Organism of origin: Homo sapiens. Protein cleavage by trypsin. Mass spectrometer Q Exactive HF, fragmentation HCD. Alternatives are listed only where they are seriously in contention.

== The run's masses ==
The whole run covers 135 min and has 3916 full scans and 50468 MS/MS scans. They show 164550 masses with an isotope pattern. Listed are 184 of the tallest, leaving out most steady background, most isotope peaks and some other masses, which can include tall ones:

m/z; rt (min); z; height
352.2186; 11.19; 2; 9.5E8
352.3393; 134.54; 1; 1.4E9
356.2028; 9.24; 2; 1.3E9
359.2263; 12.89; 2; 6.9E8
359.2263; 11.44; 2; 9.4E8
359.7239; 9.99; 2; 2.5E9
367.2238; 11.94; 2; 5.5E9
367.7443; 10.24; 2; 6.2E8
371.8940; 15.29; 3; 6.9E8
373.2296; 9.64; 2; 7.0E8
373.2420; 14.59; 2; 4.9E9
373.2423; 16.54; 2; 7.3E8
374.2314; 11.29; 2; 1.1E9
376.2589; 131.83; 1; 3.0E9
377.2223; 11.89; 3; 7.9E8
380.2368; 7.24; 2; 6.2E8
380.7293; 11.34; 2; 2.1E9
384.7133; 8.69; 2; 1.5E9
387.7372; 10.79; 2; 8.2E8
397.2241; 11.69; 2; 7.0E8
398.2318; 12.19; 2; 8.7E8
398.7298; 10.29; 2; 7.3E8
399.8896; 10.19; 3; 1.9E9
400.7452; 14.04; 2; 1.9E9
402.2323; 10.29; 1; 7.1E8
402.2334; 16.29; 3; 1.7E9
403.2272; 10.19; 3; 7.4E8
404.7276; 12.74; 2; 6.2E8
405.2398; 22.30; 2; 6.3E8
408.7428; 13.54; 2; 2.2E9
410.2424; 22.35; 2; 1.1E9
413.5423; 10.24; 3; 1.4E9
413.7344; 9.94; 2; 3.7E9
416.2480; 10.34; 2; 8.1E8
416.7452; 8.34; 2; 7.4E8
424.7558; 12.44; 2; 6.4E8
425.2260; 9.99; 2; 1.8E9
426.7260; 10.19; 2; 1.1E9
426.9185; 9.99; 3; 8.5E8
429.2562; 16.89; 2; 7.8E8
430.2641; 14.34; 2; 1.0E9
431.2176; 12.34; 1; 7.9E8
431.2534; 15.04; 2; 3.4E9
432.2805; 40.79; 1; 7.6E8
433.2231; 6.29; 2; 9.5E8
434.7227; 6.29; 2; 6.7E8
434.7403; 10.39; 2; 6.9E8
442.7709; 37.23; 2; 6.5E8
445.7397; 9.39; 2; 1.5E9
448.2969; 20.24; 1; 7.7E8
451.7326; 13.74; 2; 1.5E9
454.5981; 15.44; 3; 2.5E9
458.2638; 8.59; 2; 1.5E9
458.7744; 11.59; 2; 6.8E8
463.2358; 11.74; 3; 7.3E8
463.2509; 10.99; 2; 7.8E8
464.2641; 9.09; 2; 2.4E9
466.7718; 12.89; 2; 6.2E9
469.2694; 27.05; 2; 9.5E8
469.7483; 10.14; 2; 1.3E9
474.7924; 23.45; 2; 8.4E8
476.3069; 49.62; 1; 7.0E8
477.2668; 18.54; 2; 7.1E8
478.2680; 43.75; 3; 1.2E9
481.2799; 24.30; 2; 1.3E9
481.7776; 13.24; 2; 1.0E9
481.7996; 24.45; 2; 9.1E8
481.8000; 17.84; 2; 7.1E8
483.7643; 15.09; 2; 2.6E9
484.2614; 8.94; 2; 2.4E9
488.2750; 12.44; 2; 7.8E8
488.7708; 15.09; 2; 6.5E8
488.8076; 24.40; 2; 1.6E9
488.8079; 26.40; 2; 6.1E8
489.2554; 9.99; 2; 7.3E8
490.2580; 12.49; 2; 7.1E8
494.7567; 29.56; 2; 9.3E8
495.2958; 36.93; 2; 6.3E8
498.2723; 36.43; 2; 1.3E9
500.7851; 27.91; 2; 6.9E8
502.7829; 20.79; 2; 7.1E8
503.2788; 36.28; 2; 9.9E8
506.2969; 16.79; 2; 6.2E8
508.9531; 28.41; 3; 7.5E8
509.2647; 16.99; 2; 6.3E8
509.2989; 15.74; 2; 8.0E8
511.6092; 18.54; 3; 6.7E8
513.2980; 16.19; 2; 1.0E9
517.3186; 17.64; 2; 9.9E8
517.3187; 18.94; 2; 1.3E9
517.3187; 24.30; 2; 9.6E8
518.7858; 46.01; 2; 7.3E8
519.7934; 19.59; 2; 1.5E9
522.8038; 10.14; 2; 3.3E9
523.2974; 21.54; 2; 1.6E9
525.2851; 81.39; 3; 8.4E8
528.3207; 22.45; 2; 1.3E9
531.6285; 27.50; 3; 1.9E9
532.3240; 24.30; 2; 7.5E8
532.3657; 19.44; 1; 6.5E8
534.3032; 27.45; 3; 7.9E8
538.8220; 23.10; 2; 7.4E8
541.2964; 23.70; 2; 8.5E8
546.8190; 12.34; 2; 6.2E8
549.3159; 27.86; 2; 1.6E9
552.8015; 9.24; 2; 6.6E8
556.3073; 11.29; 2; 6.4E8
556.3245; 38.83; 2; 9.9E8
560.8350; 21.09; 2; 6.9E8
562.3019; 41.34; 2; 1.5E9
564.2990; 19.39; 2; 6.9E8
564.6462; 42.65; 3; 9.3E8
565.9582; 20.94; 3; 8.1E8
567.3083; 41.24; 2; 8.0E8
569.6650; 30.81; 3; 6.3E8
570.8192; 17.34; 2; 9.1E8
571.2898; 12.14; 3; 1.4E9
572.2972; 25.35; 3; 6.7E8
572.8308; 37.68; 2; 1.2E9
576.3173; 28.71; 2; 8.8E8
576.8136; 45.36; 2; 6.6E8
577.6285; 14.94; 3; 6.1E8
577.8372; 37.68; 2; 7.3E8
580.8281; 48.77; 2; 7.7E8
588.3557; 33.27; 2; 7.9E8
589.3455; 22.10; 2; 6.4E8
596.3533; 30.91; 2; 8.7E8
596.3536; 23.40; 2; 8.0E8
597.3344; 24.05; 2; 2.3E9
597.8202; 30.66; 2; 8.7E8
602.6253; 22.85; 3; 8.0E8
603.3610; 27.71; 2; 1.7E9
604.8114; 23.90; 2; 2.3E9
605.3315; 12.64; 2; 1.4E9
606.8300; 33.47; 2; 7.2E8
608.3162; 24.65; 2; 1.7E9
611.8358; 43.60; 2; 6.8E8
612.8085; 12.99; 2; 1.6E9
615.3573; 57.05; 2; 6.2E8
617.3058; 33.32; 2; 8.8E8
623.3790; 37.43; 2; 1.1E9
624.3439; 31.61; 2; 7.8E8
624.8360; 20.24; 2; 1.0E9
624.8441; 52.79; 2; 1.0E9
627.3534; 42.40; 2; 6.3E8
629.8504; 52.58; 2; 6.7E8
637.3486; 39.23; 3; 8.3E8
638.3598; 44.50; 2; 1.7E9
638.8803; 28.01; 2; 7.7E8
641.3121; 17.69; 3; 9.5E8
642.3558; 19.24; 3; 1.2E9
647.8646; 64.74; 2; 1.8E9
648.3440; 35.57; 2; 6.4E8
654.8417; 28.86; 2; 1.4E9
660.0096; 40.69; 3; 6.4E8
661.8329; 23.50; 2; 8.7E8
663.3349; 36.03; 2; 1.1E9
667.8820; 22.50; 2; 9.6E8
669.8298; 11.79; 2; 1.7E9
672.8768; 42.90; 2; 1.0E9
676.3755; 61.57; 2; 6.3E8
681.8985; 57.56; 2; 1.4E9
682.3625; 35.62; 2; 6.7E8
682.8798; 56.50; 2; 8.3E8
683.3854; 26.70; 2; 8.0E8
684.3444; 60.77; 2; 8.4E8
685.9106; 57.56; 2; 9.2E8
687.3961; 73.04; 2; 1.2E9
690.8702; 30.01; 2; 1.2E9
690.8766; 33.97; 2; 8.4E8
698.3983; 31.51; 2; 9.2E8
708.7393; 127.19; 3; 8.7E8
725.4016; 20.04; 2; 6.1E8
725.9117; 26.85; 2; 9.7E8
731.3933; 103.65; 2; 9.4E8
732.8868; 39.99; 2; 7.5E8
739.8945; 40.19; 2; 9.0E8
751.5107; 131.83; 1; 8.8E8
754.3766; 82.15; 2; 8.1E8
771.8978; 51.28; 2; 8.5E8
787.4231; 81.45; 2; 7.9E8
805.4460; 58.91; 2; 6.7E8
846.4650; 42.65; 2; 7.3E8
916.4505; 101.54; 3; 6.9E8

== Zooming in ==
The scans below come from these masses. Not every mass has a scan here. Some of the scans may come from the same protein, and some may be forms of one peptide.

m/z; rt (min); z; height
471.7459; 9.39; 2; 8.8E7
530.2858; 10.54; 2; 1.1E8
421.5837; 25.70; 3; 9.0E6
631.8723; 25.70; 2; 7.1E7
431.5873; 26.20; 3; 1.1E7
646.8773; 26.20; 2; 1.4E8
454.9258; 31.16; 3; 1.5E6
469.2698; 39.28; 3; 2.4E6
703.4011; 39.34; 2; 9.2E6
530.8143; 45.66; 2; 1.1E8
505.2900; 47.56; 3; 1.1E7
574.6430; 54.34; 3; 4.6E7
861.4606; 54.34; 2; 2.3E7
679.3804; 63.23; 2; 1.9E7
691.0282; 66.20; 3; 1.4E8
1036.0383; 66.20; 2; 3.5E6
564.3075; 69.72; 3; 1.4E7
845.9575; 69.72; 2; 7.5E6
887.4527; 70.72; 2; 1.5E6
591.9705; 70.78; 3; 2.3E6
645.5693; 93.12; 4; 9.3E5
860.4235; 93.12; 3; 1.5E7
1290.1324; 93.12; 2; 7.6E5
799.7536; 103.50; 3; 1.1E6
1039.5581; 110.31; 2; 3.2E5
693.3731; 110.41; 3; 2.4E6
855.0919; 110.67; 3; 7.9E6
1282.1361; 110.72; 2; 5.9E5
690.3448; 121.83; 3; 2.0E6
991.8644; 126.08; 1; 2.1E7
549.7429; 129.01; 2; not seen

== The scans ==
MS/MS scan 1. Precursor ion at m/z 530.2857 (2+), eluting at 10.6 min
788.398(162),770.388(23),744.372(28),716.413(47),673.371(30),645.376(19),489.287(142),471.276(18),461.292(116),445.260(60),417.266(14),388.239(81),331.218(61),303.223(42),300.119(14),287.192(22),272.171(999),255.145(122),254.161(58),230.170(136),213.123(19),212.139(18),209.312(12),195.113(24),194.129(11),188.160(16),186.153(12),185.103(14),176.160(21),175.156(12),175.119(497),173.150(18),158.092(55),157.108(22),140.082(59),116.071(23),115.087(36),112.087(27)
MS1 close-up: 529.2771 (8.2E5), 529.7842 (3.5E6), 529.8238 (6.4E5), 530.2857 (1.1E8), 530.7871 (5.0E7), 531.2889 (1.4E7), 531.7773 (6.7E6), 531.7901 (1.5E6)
Ion assignments:
175.119 y1 +R
272.171 y2 +P
331.218 b1 +[TMT6plex]-T
388.239 b2 +G
489.287 b3 +T
673.371 b5 +PS
788.398 b6 +D
157.108 y1-H2O
158.092 y1-NH3
254.161 y2-H2O
255.145 y2-NH3
471.276 b3-H2O
770.388 b6-H2O
303.223 a1
461.292 a3
645.376 a5
300.119 internal PSD
112.087 imm(R-NH3)
230.170 cleaved tag
Sequence: [TMT6plex]-TGTPSDPR [99%]
Protein: Catenin delta-1 (CTNND1, O60716)

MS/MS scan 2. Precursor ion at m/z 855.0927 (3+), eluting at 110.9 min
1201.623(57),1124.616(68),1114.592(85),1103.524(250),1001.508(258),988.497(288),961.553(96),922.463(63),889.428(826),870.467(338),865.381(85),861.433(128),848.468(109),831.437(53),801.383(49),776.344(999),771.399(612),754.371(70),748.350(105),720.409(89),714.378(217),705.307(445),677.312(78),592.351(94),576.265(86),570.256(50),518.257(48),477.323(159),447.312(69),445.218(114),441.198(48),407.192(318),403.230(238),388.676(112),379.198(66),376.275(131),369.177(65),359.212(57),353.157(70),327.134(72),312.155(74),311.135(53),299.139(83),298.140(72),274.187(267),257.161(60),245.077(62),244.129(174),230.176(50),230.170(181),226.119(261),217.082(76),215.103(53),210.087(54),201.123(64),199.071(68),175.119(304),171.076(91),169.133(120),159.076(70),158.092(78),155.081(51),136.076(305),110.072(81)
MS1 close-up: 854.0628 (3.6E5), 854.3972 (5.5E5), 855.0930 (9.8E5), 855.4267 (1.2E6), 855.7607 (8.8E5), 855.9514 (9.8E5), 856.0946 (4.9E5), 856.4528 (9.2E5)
Ion assignments:
175.119 y1 +R
274.187 y2 +V
403.230 y3 +E
518.257 y4 +D
714.378 y6 +PV
771.399 y7 +G
870.467 y8 +V
1001.508 y9 +M
1114.592 y10 +L
1201.623 y11 +S
359.212 b1 +[TMT6plex]-E
576.265 b3 +GC[Carbamidomethyl]
705.307 b4 +E
776.344 b5 +A
889.428 b6 +I
988.497 b7 +V
1103.524 b8 +D
158.092 y1-NH3
257.161 y2-NH3
754.371 y7-NH3
677.312 a4
748.350 a5
861.433 a6
155.081 internal GP
159.076 internal TG
199.071 internal DT-H2O
201.123 internal SL
215.103 internal VD
217.082 internal DT
245.077 internal DE
312.155 internal PVD
369.177 internal GPVD
441.198 internal PVDE
230.170 cleaved tag
Sequence: [TMT6plex]-EGC[Carbamidomethyl]EAIVDTGTSLMVGPVDEVR [99%]
Protein: Cathepsin D (CTSD, P07339)

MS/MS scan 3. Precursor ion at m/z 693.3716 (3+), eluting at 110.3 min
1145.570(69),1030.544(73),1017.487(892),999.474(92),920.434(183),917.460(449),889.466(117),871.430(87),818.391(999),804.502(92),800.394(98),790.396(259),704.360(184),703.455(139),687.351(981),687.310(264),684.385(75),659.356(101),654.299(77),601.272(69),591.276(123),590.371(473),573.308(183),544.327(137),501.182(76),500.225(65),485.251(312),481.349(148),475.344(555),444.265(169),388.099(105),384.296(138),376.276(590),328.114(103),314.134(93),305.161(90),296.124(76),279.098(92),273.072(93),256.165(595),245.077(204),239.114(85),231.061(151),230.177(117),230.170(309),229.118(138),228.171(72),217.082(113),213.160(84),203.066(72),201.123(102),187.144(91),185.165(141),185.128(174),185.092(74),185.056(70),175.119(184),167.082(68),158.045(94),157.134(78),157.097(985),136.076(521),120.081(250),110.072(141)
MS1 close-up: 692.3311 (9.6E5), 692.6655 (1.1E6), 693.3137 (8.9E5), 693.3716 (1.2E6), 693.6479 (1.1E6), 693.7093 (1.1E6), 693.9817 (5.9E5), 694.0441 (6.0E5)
Ion assignments:
376.276 y1 +K[TMT6plex]
475.344 y2 +V
590.371 y3 +D
703.455 y4 +L
804.502 y5 +T
444.265 b2 +[TMT6plex]-VD
573.308 b3 +E
687.351 b4 +N
818.391 b5 +M
917.460 b6 +V
1030.544 b7 +I
1145.570 b8 +D
659.356 a4
790.396 a5
889.466 a6
230.170 cleaved tag
Sequence: [TMT6plex]-VDENMVIDETLDVK[TMT6plex] [90%]
Protein: Amyloid beta precursor like protein 2 (APLP2, Q06481)

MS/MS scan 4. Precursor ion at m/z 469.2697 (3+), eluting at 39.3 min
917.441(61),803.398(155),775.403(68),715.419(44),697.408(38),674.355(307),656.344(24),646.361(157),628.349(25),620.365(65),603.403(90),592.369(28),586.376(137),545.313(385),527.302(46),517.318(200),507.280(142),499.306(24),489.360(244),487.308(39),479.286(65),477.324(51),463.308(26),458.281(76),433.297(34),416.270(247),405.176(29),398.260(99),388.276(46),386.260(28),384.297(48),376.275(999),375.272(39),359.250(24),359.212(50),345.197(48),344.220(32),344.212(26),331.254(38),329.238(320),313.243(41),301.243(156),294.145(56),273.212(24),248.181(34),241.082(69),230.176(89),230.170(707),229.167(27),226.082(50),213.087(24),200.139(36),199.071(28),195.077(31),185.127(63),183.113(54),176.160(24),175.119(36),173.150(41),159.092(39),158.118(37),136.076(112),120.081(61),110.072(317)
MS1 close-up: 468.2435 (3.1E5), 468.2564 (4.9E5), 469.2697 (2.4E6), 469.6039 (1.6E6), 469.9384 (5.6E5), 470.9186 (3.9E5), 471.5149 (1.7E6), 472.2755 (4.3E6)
Ion assignments:
376.275 y1 +K[TMT6plex]
489.360 y2 +L
603.403 y3 +N
329.238 b1 +[TMT6plex]-V
416.270 b2 +S
545.313 b3 +E
674.355 b4 +E
803.398 b5 +E
917.441 b6 +N
359.250 y1-NH3
586.376 y3-NH3
715.419 y4-NH3
398.260 b2-H2O
527.302 b3-H2O
656.344 b4-H2O
301.243 a1
388.276 a2
517.318 a3
646.361 a4
775.403 a5
230.170 cleaved tag
Sequence: [TMT6plex]-VSEEENLK[TMT6plex] [99%]
Protein: RRP15-like protein (RRP15, Q9Y3B9)

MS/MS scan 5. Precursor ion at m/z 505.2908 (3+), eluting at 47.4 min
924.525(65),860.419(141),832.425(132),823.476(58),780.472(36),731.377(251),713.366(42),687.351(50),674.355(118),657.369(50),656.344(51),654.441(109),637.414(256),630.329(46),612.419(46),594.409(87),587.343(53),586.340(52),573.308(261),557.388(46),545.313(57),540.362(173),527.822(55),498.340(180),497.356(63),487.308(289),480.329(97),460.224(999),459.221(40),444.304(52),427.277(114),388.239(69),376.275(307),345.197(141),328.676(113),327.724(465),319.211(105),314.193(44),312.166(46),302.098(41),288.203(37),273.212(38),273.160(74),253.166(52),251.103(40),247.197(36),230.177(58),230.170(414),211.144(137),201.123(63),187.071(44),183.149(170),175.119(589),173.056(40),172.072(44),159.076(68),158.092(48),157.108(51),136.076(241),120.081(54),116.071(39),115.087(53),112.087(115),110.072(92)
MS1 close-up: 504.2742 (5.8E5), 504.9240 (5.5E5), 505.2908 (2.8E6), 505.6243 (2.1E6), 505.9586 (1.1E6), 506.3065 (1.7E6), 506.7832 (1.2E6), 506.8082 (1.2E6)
Ion assignments:
175.119 y1 +R
444.304 y3 +IR
557.388 y4 +L
654.441 y5 +P
327.724 y5^2+
527.822 y9^2+
345.197 b1 +[TMT6plex]-D
460.224 b2 +D
573.308 b3 +I
674.355 b4 +T
731.377 b5 +G
860.419 b6 +E
157.108 y1-H2O
158.092 y1-NH3
314.193 y2-NH3
427.277 y3-NH3
540.362 y4-NH3
637.414 y5-NH3
319.211 y5-NH3^2+
823.476 y7-NH3
924.525 y8-NH3
656.344 b4-H2O
713.366 b5-H2O
545.313 a3
832.425 a6
159.076 internal TG
183.149 internal PL-CO
187.071 internal GE
211.144 internal PL
480.329 internal PLIR
112.087 imm(R-NH3)
230.170 cleaved tag
Sequence: [TMT6plex]-DDITGEPLIRR [99%]
Protein: Adenylate kinase 2, mitochondrial (AK2, P54819)

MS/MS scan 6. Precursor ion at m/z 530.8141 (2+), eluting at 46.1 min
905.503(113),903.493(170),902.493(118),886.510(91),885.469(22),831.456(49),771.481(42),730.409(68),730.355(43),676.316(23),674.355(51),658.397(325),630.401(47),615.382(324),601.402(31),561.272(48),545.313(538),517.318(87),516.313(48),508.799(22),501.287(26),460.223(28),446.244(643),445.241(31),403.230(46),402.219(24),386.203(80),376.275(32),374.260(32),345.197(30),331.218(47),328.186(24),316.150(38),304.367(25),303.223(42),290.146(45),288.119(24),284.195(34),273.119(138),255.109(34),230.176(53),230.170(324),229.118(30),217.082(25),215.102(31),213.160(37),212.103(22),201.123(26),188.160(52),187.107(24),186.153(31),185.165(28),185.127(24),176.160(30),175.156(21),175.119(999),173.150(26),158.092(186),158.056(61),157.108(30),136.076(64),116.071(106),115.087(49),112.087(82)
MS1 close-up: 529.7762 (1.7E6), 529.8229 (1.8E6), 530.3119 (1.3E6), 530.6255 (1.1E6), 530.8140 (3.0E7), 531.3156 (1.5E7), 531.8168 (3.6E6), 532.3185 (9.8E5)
Ion assignments:
175.119 y1 +R
290.146 y2 +D
403.230 y3 +L
516.313 y4 +I
615.382 y5 +V
730.409 y6 +D
331.218 b1 +[TMT6plex]-T
446.244 b2 +D
545.313 b3 +V
658.397 b4 +I
771.481 b5 +L
886.510 b6 +D
157.108 y1-H2O
158.092 y1-NH3
273.119 y2-NH3
386.203 y3-NH3
303.223 a1
517.318 a3
630.401 a4
185.165 internal VI-CO
187.107 internal DV-CO
201.123 internal LD-CO
213.160 internal VI
215.102 internal DV
229.118 internal LD
328.186 internal DVI
112.087 imm(R-NH3)
230.170 cleaved tag
Sequence: [TMT6plex]-TDVILDR [99%]
Protein: Normal mucosa of esophagus-specific gene 1 protein (NMES1, Q9C002)

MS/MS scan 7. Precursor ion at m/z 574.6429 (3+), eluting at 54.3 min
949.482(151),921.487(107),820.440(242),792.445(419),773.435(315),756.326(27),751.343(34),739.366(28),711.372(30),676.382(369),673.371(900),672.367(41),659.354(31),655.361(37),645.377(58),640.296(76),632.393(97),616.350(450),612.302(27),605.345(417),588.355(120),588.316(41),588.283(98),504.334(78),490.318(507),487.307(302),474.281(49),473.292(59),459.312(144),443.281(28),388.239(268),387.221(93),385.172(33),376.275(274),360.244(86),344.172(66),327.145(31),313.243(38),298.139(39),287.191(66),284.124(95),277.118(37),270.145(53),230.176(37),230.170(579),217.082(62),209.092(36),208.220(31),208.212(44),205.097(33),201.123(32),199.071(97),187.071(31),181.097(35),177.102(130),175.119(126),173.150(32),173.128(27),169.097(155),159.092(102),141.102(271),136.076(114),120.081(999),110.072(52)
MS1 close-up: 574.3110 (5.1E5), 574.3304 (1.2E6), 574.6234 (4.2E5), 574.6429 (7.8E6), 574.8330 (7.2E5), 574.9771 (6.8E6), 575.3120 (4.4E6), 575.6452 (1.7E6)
Ion assignments:
376.275 y1 +K[TMT6plex]
490.318 y2 +N
605.345 y3 +D
676.382 y4 +A
773.435 y5 +P
387.221 y5^2+
287.191 b1 +[TMT6plex]-G
388.239 b2 +T
487.307 b3 +V
616.350 b4 +E
673.371 b5 +G
820.440 b6 +F
949.482 b7 +E
473.292 y2-NH3
588.316 y3-NH3
659.354 y4-NH3
655.361 b5-H2O
360.244 a2
459.312 a3
588.355 a4
645.377 a5
792.445 a6
921.487 a7
141.102 internal PA-CO
169.097 internal PA
173.128 internal TV-CO
177.102 internal GF-CO
187.071 internal EG
201.123 internal TV
205.097 internal GF
277.118 internal FE
284.124 internal PAD
298.139 internal EPA
120.081 imm(F)
230.170 cleaved tag
Sequence: [TMT6plex]-GTVEGFEPADNK[TMT6plex] [99%]
Protein: Signal recognition particle 14 kDa protein (SRP14, P37108)

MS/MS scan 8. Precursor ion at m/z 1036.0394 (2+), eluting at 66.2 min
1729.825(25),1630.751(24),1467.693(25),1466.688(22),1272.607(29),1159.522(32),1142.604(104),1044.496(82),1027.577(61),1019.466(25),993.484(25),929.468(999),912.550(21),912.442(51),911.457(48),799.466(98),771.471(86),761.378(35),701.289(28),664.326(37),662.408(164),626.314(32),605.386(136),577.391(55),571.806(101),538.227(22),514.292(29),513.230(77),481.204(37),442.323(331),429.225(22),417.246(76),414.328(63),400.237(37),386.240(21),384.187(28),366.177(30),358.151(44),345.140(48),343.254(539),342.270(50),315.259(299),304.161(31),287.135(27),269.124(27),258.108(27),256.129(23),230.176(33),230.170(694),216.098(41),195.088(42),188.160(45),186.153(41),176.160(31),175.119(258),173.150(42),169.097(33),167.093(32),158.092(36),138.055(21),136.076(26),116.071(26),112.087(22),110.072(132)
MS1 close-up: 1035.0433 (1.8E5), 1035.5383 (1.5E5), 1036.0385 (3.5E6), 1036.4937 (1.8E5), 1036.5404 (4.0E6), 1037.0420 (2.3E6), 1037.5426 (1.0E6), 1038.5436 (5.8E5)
Ion assignments:
175.119 y1 +R
304.161 y2 +E
417.246 y3 +I
761.378 y6 +SQE
929.468 y8 +PA
1044.496 y9 +D
1159.522 y10 +D
1272.607 y11 +L
1466.688 y13 +GH
343.254 b1 +[TMT6plex]-I
442.323 b2 +V
605.386 b3 +Y
662.408 b4 +G
799.466 b5 +H
912.550 b6 +L
1027.577 b7 +D
1142.604 b8 +D
571.806 b8^2+
158.092 y1-NH3
287.135 y2-NH3
911.457 y8-H2O
912.442 y8-NH3
315.259 a1
414.328 a2
577.391 a3
771.471 a5
167.093 internal GH-CO
169.097 internal PA
195.088 internal GH
216.098 internal SQ
256.129 internal PAS
258.108 internal QE
345.140 internal SQE
358.151 internal YGH
366.177 internal HLD
384.187 internal PASQ
481.204 internal HLDD
513.230 internal PASQE
626.314 internal PASQEI
110.072 imm(H)
112.087 imm(R-NH3)
136.076 imm(Y)
230.170 cleaved tag
1467.693 y13 isotope
Sequence: [TMT6plex]-IVYGHLDDPASQEIER [99%]
Protein: Aconitate hydratase, mitochondrial (ACO2, Q99798)

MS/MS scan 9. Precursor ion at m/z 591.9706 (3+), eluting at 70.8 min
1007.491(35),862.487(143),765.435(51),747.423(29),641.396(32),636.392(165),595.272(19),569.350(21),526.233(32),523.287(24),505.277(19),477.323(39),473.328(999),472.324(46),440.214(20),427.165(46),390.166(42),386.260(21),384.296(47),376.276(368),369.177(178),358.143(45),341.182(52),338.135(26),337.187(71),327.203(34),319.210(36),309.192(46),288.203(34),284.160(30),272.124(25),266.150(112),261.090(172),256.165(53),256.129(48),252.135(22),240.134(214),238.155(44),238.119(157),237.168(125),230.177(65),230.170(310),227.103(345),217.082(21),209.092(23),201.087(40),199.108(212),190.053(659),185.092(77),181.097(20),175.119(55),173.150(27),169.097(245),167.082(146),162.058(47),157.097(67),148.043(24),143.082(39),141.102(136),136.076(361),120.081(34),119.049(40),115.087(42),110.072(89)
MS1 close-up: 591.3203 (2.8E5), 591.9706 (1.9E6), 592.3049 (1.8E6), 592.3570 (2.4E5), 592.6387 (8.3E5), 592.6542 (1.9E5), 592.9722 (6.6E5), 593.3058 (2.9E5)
Ion assignments:
376.276 y1 +K[TMT6plex]
473.328 y2 +P
237.168 y2^2+
636.392 y3 +Y
765.435 y4 +E
862.487 y5 +P
505.277 y12^3+
190.053 b1 +[Acetyl]-M[Oxidation]
261.090 b2 +A
358.143 b3 +P
747.423 y4-H2O
427.165 b4-H2O
526.233 b5-H2O
162.058 a1
115.087 internal AA-CO
141.102 internal AP-CO
143.082 internal AA
157.097 internal PS-CO
167.082 internal PS-H2O
169.097 internal AP
185.092 internal PS
199.108 internal EP-CO
201.087 internal AE
209.092 internal EP-H2O
227.103 internal EP
238.119 internal APS-H2O
240.134 internal PAA
256.129 internal APS
266.150 internal PSV-H2O
272.124 internal AAE
284.160 internal PSV
369.177 internal PAAE
390.166 internal PEY
523.287 internal PSVPAA
595.272 internal PAAEPE
136.076 imm(Y)
230.170 cleaved tag
Sequence: [Acetyl]-M[Oxidation]APSVPAAEPEYPK[TMT6plex] [99%]
Protein: Adenylate kinase 2, mitochondrial (AK2, P54819)

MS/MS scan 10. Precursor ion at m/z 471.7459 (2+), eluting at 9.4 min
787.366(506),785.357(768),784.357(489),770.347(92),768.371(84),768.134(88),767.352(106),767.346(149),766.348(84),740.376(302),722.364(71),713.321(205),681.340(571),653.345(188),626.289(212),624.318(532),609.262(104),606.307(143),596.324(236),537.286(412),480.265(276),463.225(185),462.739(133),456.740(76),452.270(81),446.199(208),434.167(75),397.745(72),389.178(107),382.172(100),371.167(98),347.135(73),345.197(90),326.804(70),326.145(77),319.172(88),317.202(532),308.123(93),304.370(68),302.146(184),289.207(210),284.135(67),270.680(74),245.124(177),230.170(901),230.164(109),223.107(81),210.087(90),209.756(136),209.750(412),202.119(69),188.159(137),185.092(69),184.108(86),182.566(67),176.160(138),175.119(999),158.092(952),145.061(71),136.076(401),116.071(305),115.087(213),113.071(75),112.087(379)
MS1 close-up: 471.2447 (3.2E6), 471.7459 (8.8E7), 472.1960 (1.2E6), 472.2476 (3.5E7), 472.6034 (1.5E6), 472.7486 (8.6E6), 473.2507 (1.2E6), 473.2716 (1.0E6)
Ion assignments:
175.119 y1 +R
319.172 y3 +GS
463.225 y5 +GS
626.289 y6 +Y
317.202 b1 +[TMT6plex]-S
480.265 b2 +Y
537.286 b3 +G
624.318 b4 +S
681.340 b5 +G
768.371 b6 +S
158.092 y1-NH3
245.124 y2-NH3
302.146 y3-NH3
389.178 y4-NH3
446.199 y5-NH3
609.262 y6-NH3
606.307 b4-H2O
289.207 a1
452.270 a2
596.324 a4
653.345 a5
740.376 a6
462.739 prec-H2O^2+
145.061 internal GS
308.123 internal YGS
112.087 imm(R-NH3)
136.076 imm(Y)
230.170 cleaved tag
Sequence: [TMT6plex]-SYGSGSR [99%]
Protein: Cleavage and polyadenylation specificity factor subunit 6 (CPSF6, Q16630)

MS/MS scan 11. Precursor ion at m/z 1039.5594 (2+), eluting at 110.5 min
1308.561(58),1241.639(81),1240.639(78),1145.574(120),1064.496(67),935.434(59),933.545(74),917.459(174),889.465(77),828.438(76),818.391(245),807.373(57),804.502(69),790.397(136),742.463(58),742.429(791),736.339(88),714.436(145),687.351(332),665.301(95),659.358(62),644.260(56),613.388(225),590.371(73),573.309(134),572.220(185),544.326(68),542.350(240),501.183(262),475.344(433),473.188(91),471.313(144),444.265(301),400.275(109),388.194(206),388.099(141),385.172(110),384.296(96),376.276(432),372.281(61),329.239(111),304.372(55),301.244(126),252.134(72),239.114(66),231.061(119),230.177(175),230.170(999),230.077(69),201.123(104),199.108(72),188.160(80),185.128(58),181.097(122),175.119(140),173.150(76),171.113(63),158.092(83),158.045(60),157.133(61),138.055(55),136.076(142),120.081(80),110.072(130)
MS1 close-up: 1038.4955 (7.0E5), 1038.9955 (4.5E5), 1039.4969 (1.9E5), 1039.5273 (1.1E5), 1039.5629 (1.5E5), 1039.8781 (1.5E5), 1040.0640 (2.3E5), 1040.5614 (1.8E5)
Same neutral mass as scan 3, at another charge and at about the same time. Shared peaks include that scan's b4, b5, b6, b8, y1, y2, y3 and y5.
Ion assignments:
376.276 y1 +K[TMT6plex]
475.344 y2 +V
590.371 y3 +D
804.502 y5 +TL
933.545 y6 +E
329.239 b1 +[TMT6plex]-V
444.265 b2 +D
573.309 b3 +E
687.351 b4 +N
818.391 b5 +M
917.459 b6 +V
1145.574 b8 +ID
301.244 a1
659.358 a4
790.397 a5
889.465 a6
230.170 cleaved tag
Sequence: [TMT6plex]-VDENMVIDETLDVK[TMT6plex] [99%]
Protein: Amyloid beta precursor like protein 2 (APLP2, Q06481)

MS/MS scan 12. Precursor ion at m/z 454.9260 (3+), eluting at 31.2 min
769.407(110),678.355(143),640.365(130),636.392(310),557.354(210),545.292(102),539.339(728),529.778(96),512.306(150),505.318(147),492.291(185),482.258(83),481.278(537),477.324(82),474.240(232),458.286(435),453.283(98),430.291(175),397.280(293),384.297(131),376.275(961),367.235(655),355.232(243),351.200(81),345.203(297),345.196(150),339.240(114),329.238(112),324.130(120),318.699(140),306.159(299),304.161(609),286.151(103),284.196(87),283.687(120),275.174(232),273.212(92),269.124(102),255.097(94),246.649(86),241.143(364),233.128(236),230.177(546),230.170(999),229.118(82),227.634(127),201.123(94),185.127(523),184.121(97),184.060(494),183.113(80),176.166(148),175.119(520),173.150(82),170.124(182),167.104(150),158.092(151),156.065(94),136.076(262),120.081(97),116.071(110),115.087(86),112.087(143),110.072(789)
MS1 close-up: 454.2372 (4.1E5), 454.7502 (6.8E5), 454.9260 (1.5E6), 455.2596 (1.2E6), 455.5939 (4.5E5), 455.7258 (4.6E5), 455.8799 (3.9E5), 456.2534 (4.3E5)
Ion assignments: nothing assigned
Sequence: unassigned

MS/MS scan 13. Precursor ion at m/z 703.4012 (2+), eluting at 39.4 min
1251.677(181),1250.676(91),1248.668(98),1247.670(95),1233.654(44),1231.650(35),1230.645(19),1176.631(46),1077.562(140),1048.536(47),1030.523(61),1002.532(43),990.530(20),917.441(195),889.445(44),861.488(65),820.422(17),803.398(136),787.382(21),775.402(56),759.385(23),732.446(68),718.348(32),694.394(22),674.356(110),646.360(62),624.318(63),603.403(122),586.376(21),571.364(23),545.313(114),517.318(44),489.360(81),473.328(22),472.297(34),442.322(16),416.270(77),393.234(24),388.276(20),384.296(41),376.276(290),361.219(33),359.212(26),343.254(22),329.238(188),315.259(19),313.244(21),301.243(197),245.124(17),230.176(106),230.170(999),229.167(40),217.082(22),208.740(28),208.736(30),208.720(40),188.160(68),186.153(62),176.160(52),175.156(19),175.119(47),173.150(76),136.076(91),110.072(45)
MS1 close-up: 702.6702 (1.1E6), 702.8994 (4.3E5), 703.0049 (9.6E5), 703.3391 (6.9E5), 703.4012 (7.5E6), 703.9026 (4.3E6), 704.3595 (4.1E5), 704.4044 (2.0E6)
Same neutral mass as scan 4, at another charge and at about the same time. The peaks in common include scan 4's b2, b3, b4, b5, b6, y1, y2 and y3.
Ion assignments:
376.276 y1 +K[TMT6plex]
489.360 y2 +L
603.403 y3 +N
732.446 y4 +E
861.488 y5 +E
990.530 y6 +E
1077.562 y7 +S
329.238 b1 +[TMT6plex]-V
416.270 b2 +S
545.313 b3 +E
674.356 b4 +E
803.398 b5 +E
917.441 b6 +N
1030.523 b7 +L
586.376 y3-NH3
301.243 a1
388.276 a2
517.318 a3
646.360 a4
775.402 a5
889.445 a6
1002.532 a7
694.394 prec-H2O^2+
230.170 cleaved tag
Sequence: [TMT6plex]-VSEEENLK[TMT6plex] [99%]
Protein: RRP15-like protein (RRP15, Q9Y3B9)

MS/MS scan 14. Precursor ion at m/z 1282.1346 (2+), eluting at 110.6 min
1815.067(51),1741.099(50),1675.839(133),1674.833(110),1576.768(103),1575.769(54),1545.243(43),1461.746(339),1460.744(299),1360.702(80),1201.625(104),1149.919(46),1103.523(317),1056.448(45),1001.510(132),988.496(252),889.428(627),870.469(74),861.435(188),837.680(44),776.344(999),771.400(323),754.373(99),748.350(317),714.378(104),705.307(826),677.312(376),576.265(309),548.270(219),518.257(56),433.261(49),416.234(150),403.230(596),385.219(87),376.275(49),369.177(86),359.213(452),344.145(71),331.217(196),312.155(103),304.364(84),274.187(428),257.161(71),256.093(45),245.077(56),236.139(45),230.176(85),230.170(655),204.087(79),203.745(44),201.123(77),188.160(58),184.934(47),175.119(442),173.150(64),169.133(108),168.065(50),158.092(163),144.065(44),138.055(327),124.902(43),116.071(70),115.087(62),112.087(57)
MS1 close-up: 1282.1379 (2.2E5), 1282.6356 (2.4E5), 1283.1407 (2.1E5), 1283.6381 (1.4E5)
The same neutral mass as scan 2, in a different charge state and at about the same time. Shared peaks include that scan's y2, y3, y4, y6, y7, y8, y9 and y11.
Ion assignments:
175.119 y1 +R
274.187 y2 +V
403.230 y3 +E
518.257 y4 +D
714.378 y6 +PV
771.400 y7 +G
870.469 y8 +V
1001.510 y9 +M
1201.625 y11 +SL
1460.744 y14 +TGT
1575.769 y15 +D
1674.833 y16 +V
359.213 b1 +[TMT6plex]-E
416.234 b2 +G
576.265 b3 +C[Carbamidomethyl]
705.307 b4 +E
776.344 b5 +A
889.428 b6 +I
988.496 b7 +V
1103.523 b8 +D
158.092 y1-NH3
257.161 y2-NH3
385.219 y3-H2O
754.373 y7-NH3
331.217 a1
548.270 a3
677.312 a4
748.350 a5
861.435 a6
201.123 internal SL
245.077 internal DE
312.155 internal PVD
344.145 internal VDE
369.177 internal GPVD
112.087 imm(R-NH3)
230.170 cleaved tag
1461.746 y14 isotope
1576.768 y15 isotope
1675.839 y16 isotope
Sequence: [TMT6plex]-EGC[Carbamidomethyl]EAIVDTGTSLMVGPVDEVR [99%]
Protein: Cathepsin D (CTSD, P07339)

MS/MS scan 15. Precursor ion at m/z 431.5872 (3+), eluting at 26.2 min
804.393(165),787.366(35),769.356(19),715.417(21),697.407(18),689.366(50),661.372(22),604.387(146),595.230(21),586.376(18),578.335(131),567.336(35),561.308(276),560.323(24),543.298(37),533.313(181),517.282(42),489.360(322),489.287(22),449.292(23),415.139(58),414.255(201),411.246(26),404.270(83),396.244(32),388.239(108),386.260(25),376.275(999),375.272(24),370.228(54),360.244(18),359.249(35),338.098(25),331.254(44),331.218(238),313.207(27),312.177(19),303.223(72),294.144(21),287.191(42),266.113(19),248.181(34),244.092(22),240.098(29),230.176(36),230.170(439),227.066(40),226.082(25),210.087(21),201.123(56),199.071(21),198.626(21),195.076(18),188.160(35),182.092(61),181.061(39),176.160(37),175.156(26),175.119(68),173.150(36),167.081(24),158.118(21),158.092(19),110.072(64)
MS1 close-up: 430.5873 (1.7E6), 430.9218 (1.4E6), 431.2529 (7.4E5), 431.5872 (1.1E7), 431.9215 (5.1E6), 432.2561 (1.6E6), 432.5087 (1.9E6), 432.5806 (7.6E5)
Ion assignments:
376.275 y1 +K[TMT6plex]
489.360 y2 +L
604.387 y3 +D
331.218 b1 +[TMT6plex]-T
561.308 b3 +TE
689.366 b4 +Q
804.393 b5 +D
359.249 y1-NH3
586.376 y3-H2O
715.417 y4-NH3
414.255 b2-H2O
543.298 b3-H2O
787.366 b5-NH3
303.223 a1
404.270 a2
533.313 a3
661.372 a4
244.092 internal QD
230.170 cleaved tag
Sequence: [TMT6plex]-TTEQDLK[TMT6plex] [95%]
Protein: TAR DNA-binding protein 43 (TARDBP, Q13148)

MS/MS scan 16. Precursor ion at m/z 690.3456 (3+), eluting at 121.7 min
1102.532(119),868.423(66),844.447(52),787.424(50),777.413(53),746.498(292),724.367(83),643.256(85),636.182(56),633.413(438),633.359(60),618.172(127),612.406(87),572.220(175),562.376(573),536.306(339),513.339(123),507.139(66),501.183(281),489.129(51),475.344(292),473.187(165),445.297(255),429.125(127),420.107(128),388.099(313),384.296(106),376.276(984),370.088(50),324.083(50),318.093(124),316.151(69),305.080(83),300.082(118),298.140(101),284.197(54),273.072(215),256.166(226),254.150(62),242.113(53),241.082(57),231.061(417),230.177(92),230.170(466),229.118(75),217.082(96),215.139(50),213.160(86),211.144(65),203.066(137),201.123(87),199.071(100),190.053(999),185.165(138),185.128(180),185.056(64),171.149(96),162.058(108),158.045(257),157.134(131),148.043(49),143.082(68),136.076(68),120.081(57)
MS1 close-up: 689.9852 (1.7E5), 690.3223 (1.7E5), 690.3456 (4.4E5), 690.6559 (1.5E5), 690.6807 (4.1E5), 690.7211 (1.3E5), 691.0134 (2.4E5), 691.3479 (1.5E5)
Ion assignments:
376.276 y1 +K[TMT6plex]
475.344 y2 +V
562.376 y3 +S
633.413 y4 +A
746.498 y5 +L
190.053 b1 +[Acetyl]-M[Oxidation]
305.080 b2 +D
420.107 b3 +D
507.139 b4 +S
636.182 b5 +E
241.082 b2-CH4SO
489.129 b4-H2O
618.172 b5-H2O
162.058 a1
298.140 internal SEV-H2O
300.082 internal DDS-H2O
316.151 internal SEV
318.093 internal DDS
230.170 cleaved tag
Sequence: [Acetyl]-M[Oxidation]DDSEVESTASILASVK[TMT6plex] [99%]
Protein: Catenin delta-1 (CTNND1, O60716)

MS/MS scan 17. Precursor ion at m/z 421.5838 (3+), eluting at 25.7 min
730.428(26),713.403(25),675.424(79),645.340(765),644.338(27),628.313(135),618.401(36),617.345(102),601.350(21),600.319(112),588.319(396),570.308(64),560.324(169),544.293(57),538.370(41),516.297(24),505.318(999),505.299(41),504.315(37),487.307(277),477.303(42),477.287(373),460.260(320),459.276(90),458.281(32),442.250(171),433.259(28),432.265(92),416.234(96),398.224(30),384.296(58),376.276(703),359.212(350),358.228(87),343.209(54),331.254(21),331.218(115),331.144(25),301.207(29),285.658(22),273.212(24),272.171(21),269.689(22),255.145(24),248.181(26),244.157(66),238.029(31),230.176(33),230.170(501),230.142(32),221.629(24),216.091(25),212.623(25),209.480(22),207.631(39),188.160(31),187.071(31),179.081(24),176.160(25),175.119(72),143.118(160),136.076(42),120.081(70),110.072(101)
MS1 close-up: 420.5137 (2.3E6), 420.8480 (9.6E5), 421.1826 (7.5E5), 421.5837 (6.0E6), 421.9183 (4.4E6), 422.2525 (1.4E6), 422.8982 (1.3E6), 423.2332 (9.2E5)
Ion assignments:
376.276 y1 +K[TMT6plex]
505.318 y2 +E
618.401 y3 +I
675.424 y4 +G
359.212 b1 +[TMT6plex]-E
460.260 b2 +T
588.319 b3 +Q
645.340 b4 +G
487.307 y2-H2O
244.157 y2-H2O^2+
442.250 b2-H2O
570.308 b3-H2O
628.313 b4-NH3
331.218 a1
432.265 a2
560.324 a3
617.345 a4
230.170 cleaved tag
Sequence: [TMT6plex]-ETQGIEK[TMT6plex] [99%]
Protein: Catenin delta-1 (CTNND1, O60716)

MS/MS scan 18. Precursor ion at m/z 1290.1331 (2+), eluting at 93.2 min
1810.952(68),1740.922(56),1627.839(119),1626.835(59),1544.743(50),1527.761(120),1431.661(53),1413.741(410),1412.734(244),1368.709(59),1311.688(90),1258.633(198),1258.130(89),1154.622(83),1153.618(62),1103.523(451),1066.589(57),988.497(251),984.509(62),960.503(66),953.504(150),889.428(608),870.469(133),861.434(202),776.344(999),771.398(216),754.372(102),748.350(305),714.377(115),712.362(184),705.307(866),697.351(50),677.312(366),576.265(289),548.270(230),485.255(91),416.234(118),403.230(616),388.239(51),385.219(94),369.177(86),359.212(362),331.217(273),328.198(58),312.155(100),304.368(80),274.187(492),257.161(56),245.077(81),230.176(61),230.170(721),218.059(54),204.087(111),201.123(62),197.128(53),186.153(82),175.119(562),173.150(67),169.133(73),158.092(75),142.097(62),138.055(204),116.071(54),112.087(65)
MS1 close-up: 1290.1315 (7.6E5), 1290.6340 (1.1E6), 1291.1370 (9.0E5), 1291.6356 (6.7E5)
Relative to scan 2, this peptide measures about 16.00 Da heavier. The peaks in common include scan 2's b7, b8, y1, y2, y3, y6, y7 and y8.
Ion assignments:
175.119 y1 +R
274.187 y2 +V
403.230 y3 +E
714.377 y6 +PVD
771.398 y7 +G
870.469 y8 +V
359.212 b1 +[TMT6plex]-E
416.234 b2 +G
576.265 b3 +C[Carbamidomethyl]
705.307 b4 +E
776.344 b5 +A
889.428 b6 +I
988.497 b7 +V
1103.523 b8 +D
158.092 y1-NH3
257.161 y2-NH3
385.219 y3-H2O
697.351 y6-NH3
754.372 y7-NH3
953.504 y9-CH4SO
1066.589 y10-CH4SO
1153.618 y11-CH4SO
1311.688 y13-CH4SO
1412.734 y14-CH4SO
1527.761 y15-CH4SO
1626.835 y16-CH4SO
1810.952 y18-CH4SO
1431.661 b12-H2O
1544.743 b13-H2O
331.217 a1
388.239 a2
548.270 a3
677.312 a4
748.350 a5
861.434 a6
960.503 a7
1258.130 prec-CH4SO^2+
169.133 internal PV-CO
197.128 internal PV
201.123 internal SL
218.059 internal GC[Carbamidomethyl]
245.077 internal DE
312.155 internal PVD
369.177 internal GPVD
112.087 imm(R-NH3)
230.170 cleaved tag
1154.622 y11-CH4SO isotope
1258.633 prec-CH4SO^2+ isotope
1413.741 y14-CH4SO isotope
Sequence: [TMT6plex]-EGC[Carbamidomethyl]EAIVDTGTSLM[Oxidation]VGPVDEVR [99%]
Protein: Cathepsin D (CTSD, P07339)

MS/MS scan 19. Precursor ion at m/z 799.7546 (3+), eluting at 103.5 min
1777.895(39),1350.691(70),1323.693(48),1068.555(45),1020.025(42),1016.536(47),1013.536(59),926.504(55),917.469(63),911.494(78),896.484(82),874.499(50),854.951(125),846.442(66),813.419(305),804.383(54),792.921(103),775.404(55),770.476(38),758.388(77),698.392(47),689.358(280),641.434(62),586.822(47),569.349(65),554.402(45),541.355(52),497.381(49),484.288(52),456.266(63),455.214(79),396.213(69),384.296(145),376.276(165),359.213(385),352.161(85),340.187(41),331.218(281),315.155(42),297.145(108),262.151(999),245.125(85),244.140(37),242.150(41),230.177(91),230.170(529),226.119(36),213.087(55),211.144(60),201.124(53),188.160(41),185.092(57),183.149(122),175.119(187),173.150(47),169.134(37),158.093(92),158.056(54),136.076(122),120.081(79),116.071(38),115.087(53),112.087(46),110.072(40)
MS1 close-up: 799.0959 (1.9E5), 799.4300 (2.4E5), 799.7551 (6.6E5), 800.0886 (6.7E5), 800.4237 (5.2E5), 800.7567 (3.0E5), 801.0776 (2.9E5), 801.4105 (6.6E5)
Ion assignments:
175.119 y1 +R
262.151 y2 +S
689.358 y6
804.383 y7 +D
917.469 y8 +L
1016.536 y9 +V
586.822 y10^2+ +R
792.921 y14^2+
1020.025 y18^2+
359.213 b1 +[TMT6plex]-E
456.266 b2 +P
569.349 b3 +I
698.392 b4 +E
813.419 b5 +D
926.504 b6 +L
1013.536 b7 +S
854.951 b13^2+
911.494 b14^2+ +L
1068.555 b17^2+ +QAD
158.093 y1-NH3
244.140 y2-H2O
245.125 y2-NH3
846.442 b13-NH3^2+
331.218 a1
541.355 a3
183.149 internal PI-CO
185.092 internal SP
201.124 internal LS
211.144 internal PI
213.087 internal PD
242.150 internal LQ
340.187 internal PIE
455.214 internal PIED
484.288 internal DRVL
112.087 imm(R-NH3)
230.170 cleaved tag
Sequence: [TMT6plex]-EPIEDLSPDRVLDLQADSR [99%]
Protein: Endoplasmic reticulum transmembrane helix translocase (ATP13A1, Q9HD20)

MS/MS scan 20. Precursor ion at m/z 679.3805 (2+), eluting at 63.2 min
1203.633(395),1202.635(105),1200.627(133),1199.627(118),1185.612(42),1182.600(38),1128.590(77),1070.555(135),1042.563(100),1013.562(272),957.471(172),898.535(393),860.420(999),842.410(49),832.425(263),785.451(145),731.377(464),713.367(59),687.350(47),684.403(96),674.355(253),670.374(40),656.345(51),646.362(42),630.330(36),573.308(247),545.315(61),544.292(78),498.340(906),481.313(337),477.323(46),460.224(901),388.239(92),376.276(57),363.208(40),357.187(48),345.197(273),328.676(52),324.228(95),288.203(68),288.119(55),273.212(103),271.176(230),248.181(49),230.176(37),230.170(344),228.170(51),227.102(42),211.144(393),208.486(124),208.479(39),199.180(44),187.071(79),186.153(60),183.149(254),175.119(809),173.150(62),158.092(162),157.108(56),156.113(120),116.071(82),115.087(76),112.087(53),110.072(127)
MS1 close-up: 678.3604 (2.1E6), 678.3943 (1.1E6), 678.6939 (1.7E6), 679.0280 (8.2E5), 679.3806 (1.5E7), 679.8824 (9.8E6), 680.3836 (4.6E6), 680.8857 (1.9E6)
Compared with scan 5, this peptide measures about 156.10 Da lighter. Recurring here: scan 5's b1, b2, b3, b4, b5, b6 and y1. Moved by the same mass: scan 5's y3 to 288.203 (y2 here), y5 to 498.340 (y4 here).
Ion assignments:
175.119 y1 +R
288.203 y2 +I
498.340 y4 +PL
684.403 y6 +GE
785.451 y7 +T
898.535 y8 +I
1013.562 y9 +D
345.197 b1 +[TMT6plex]-D
460.224 b2 +D
573.308 b3 +I
674.355 b4 +T
731.377 b5 +G
860.420 b6 +E
957.471 b7 +P
1070.555 b8 +L
157.108 y1-H2O
158.092 y1-NH3
271.176 y2-NH3
481.313 y4-NH3
656.345 b4-H2O
713.367 b5-H2O
842.410 b6-H2O
545.315 a3
646.362 a4
832.425 a6
1042.563 a8
670.374 prec-H2O^2+
183.149 internal PL-CO
187.071 internal GE
211.144 internal PL
227.102 internal EP
288.119 internal TGE
324.228 internal PLI
112.087 imm(R-NH3)
230.170 cleaved tag
Sequence: [TMT6plex]-DDITGEPLIR [99%]
Protein: Adenylate kinase 2, mitochondrial (AK2, P54819)

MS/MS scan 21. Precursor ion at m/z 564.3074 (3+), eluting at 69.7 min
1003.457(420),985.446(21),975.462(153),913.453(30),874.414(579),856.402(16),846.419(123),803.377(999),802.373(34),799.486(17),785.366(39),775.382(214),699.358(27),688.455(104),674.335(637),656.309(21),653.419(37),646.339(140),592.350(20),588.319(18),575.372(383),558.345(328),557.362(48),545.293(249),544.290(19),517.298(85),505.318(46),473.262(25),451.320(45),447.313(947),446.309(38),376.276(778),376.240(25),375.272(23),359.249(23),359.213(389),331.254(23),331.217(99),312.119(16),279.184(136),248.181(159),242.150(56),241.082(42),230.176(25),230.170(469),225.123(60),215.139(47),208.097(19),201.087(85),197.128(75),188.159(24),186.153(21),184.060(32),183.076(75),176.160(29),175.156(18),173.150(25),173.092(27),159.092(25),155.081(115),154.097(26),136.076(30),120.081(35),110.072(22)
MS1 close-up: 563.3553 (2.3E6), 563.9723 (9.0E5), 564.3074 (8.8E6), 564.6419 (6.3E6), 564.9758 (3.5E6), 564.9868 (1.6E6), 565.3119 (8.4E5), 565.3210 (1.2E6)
Ion assignments:
376.276 y1 +K[TMT6plex]
447.313 y2 +A
575.372 y3 +Q
688.455 y4 +L
359.213 b1 +[TMT6plex]-E
545.293 b2 +W
674.335 b3 +E
803.377 b4 +E
874.414 b5 +A
1003.457 b6 +E
359.249 y1-NH3
557.362 y3-H2O
558.345 y3-NH3
799.486 y5-H2O
785.366 b4-H2O
856.402 b5-H2O
985.446 b6-H2O
331.217 a1
517.298 a2
646.339 a3
775.382 a4
846.419 a5
975.462 a6
173.092 internal EA-CO
183.076 internal EA-H2O
201.087 internal EA
242.150 internal LQ
159.092 imm(W)
230.170 cleaved tag
Sequence: [TMT6plex]-EWEEAELQAK[TMT6plex] [99%]
Protein: Amyloid beta precursor like protein 2 (APLP2, Q06481)

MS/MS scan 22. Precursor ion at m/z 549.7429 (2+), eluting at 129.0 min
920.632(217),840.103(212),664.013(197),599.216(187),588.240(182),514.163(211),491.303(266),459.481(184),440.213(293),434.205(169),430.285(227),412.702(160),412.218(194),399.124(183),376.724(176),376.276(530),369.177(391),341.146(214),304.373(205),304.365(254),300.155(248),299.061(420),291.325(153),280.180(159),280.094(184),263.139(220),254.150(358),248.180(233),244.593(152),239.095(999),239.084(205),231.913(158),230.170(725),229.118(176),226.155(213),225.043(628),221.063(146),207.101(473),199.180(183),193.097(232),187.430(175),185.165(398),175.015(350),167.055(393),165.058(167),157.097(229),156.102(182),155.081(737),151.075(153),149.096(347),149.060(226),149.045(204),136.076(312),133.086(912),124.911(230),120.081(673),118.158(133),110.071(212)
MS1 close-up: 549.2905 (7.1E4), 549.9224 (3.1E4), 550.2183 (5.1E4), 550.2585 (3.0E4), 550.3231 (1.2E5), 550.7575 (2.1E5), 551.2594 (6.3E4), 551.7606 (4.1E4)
Ion assignments: nothing assigned
Sequence: no confident match

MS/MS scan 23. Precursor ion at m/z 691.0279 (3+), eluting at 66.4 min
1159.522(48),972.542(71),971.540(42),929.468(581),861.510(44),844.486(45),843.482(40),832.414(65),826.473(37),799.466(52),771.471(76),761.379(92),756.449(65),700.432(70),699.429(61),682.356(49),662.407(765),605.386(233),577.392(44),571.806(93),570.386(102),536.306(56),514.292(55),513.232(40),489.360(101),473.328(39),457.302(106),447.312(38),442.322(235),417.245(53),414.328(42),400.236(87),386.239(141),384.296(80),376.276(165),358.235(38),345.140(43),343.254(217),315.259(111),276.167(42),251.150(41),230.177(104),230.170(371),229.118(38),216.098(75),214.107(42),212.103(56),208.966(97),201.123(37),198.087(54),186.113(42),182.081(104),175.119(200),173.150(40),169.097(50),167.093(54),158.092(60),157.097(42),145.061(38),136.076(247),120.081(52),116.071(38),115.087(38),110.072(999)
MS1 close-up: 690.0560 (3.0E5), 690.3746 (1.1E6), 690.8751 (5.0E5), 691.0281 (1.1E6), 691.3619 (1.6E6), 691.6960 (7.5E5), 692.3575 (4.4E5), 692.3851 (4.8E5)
The same neutral mass as scan 8, in a different charge state and at about the same time. The peaks in common include scan 8's b4, b5, b8^2+, y1, y3, y6, y8 and y10.
Ion assignments:
175.119 y1 +R
417.245 y3 +IE
761.379 y6 +SQE
832.414 y7 +A
929.468 y8 +P
1159.522 y10 +DD
343.254 b1 +[TMT6plex]-I
442.322 b2 +V
605.386 b3 +Y
662.407 b4 +G
799.466 b5 +H
400.236 b5^2+
514.292 b7^2+ +LD
571.806 b8^2+ +D
158.092 y1-NH3
315.259 a1
414.328 a2
577.392 a3
771.471 a5
169.097 internal PA
198.087 internal SQ-H2O
201.123 internal LD-CO
216.098 internal SQ
229.118 internal LD
251.150 internal HL
345.140 internal SQE
513.232 internal PASQE
110.072 imm(H)
136.076 imm(Y)
230.170 cleaved tag
Sequence: [TMT6plex]-IVYGHLDDPASQEIER [99%]
Protein: Aconitate hydratase, mitochondrial (ACO2, Q99798)

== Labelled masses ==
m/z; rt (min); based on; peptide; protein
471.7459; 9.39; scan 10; [TMT6plex]-SYGSGSR; CPSF6
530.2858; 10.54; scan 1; [TMT6plex]-TGTPSDPR; CTNND1
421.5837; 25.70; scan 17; [TMT6plex]-ETQGIEK[TMT6plex]; CTNND1
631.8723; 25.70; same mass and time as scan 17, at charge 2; [TMT6plex]-ETQGIEK[TMT6plex]; CTNND1
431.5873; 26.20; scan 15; [TMT6plex]-TTEQDLK[TMT6plex]; TARDBP
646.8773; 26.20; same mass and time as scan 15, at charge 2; [TMT6plex]-TTEQDLK[TMT6plex]; TARDBP
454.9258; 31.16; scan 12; no label; -
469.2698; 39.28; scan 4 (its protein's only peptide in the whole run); [TMT6plex]-VSEEENLK[TMT6plex]; RRP15 (rests on one peptide)
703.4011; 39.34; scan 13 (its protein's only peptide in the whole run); [TMT6plex]-VSEEENLK[TMT6plex]; RRP15 (rests on one peptide)
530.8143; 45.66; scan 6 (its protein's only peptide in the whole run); [TMT6plex]-TDVILDR; NMES1 (rests on one peptide)
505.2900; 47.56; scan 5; [TMT6plex]-DDITGEPLIRR; AK2
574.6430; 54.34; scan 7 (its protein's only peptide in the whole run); [TMT6plex]-GTVEGFEPADNK[TMT6plex]; SRP14 (rests on one peptide)
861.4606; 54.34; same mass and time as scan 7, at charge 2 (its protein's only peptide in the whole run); [TMT6plex]-GTVEGFEPADNK[TMT6plex]; SRP14 (rests on one peptide)
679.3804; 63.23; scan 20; [TMT6plex]-DDITGEPLIR; AK2
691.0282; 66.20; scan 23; [TMT6plex]-IVYGHLDDPASQEIER; ACO2
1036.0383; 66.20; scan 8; [TMT6plex]-IVYGHLDDPASQEIER; ACO2
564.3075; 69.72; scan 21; [TMT6plex]-EWEEAELQAK[TMT6plex]; APLP2
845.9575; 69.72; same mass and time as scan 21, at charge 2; [TMT6plex]-EWEEAELQAK[TMT6plex]; APLP2
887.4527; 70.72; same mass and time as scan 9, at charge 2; [Acetyl]-M[Oxidation]APSVPAAEPEYPK[TMT6plex]; AK2
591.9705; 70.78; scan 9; [Acetyl]-M[Oxidation]APSVPAAEPEYPK[TMT6plex]; AK2
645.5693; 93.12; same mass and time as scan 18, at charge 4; [TMT6plex]-EGC[Carbamidomethyl]EAIVDTGTSLM[Oxidation]VGPVDEVR; CTSD
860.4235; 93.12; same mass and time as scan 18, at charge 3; [TMT6plex]-EGC[Carbamidomethyl]EAIVDTGTSLM[Oxidation]VGPVDEVR; CTSD
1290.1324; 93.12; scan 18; [TMT6plex]-EGC[Carbamidomethyl]EAIVDTGTSLM[Oxidation]VGPVDEVR; CTSD
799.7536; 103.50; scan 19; [TMT6plex]-EPIEDLSPDRVLDLQADSR; ATP13A1
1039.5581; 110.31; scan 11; [TMT6plex]-VDENMVIDETLDVK[TMT6plex]; APLP2
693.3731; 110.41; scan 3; [TMT6plex]-VDENMVIDETLDVK[TMT6plex]; APLP2
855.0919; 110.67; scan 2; [TMT6plex]-EGC[Carbamidomethyl]EAIVDTGTSLMVGPVDEVR; CTSD
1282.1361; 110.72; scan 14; [TMT6plex]-EGC[Carbamidomethyl]EAIVDTGTSLMVGPVDEVR; CTSD
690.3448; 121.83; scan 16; [Acetyl]-M[Oxidation]DDSEVESTASILASVK[TMT6plex]; CTNND1
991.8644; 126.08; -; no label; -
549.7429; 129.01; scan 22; no label; -

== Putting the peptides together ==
- Scans 1, 16 and 17: 3 peptides of Catenin delta-1 (CTNND1, O60716). These scans cover residues 1-17, 308-315 and 798-804 of its 968 residues.
- Scans 3, 11 and 21: 2 peptides of Amyloid beta precursor like protein 2 (APLP2, Q06481). These scans cover residues 411-420 and 649-662 of its 763 residues.
- Scans 5, 9 and 20: 3 peptides of Adenylate kinase 2, mitochondrial (AK2, P54819). These scans cover residues 1-14 and 165-175 of its 239 residues.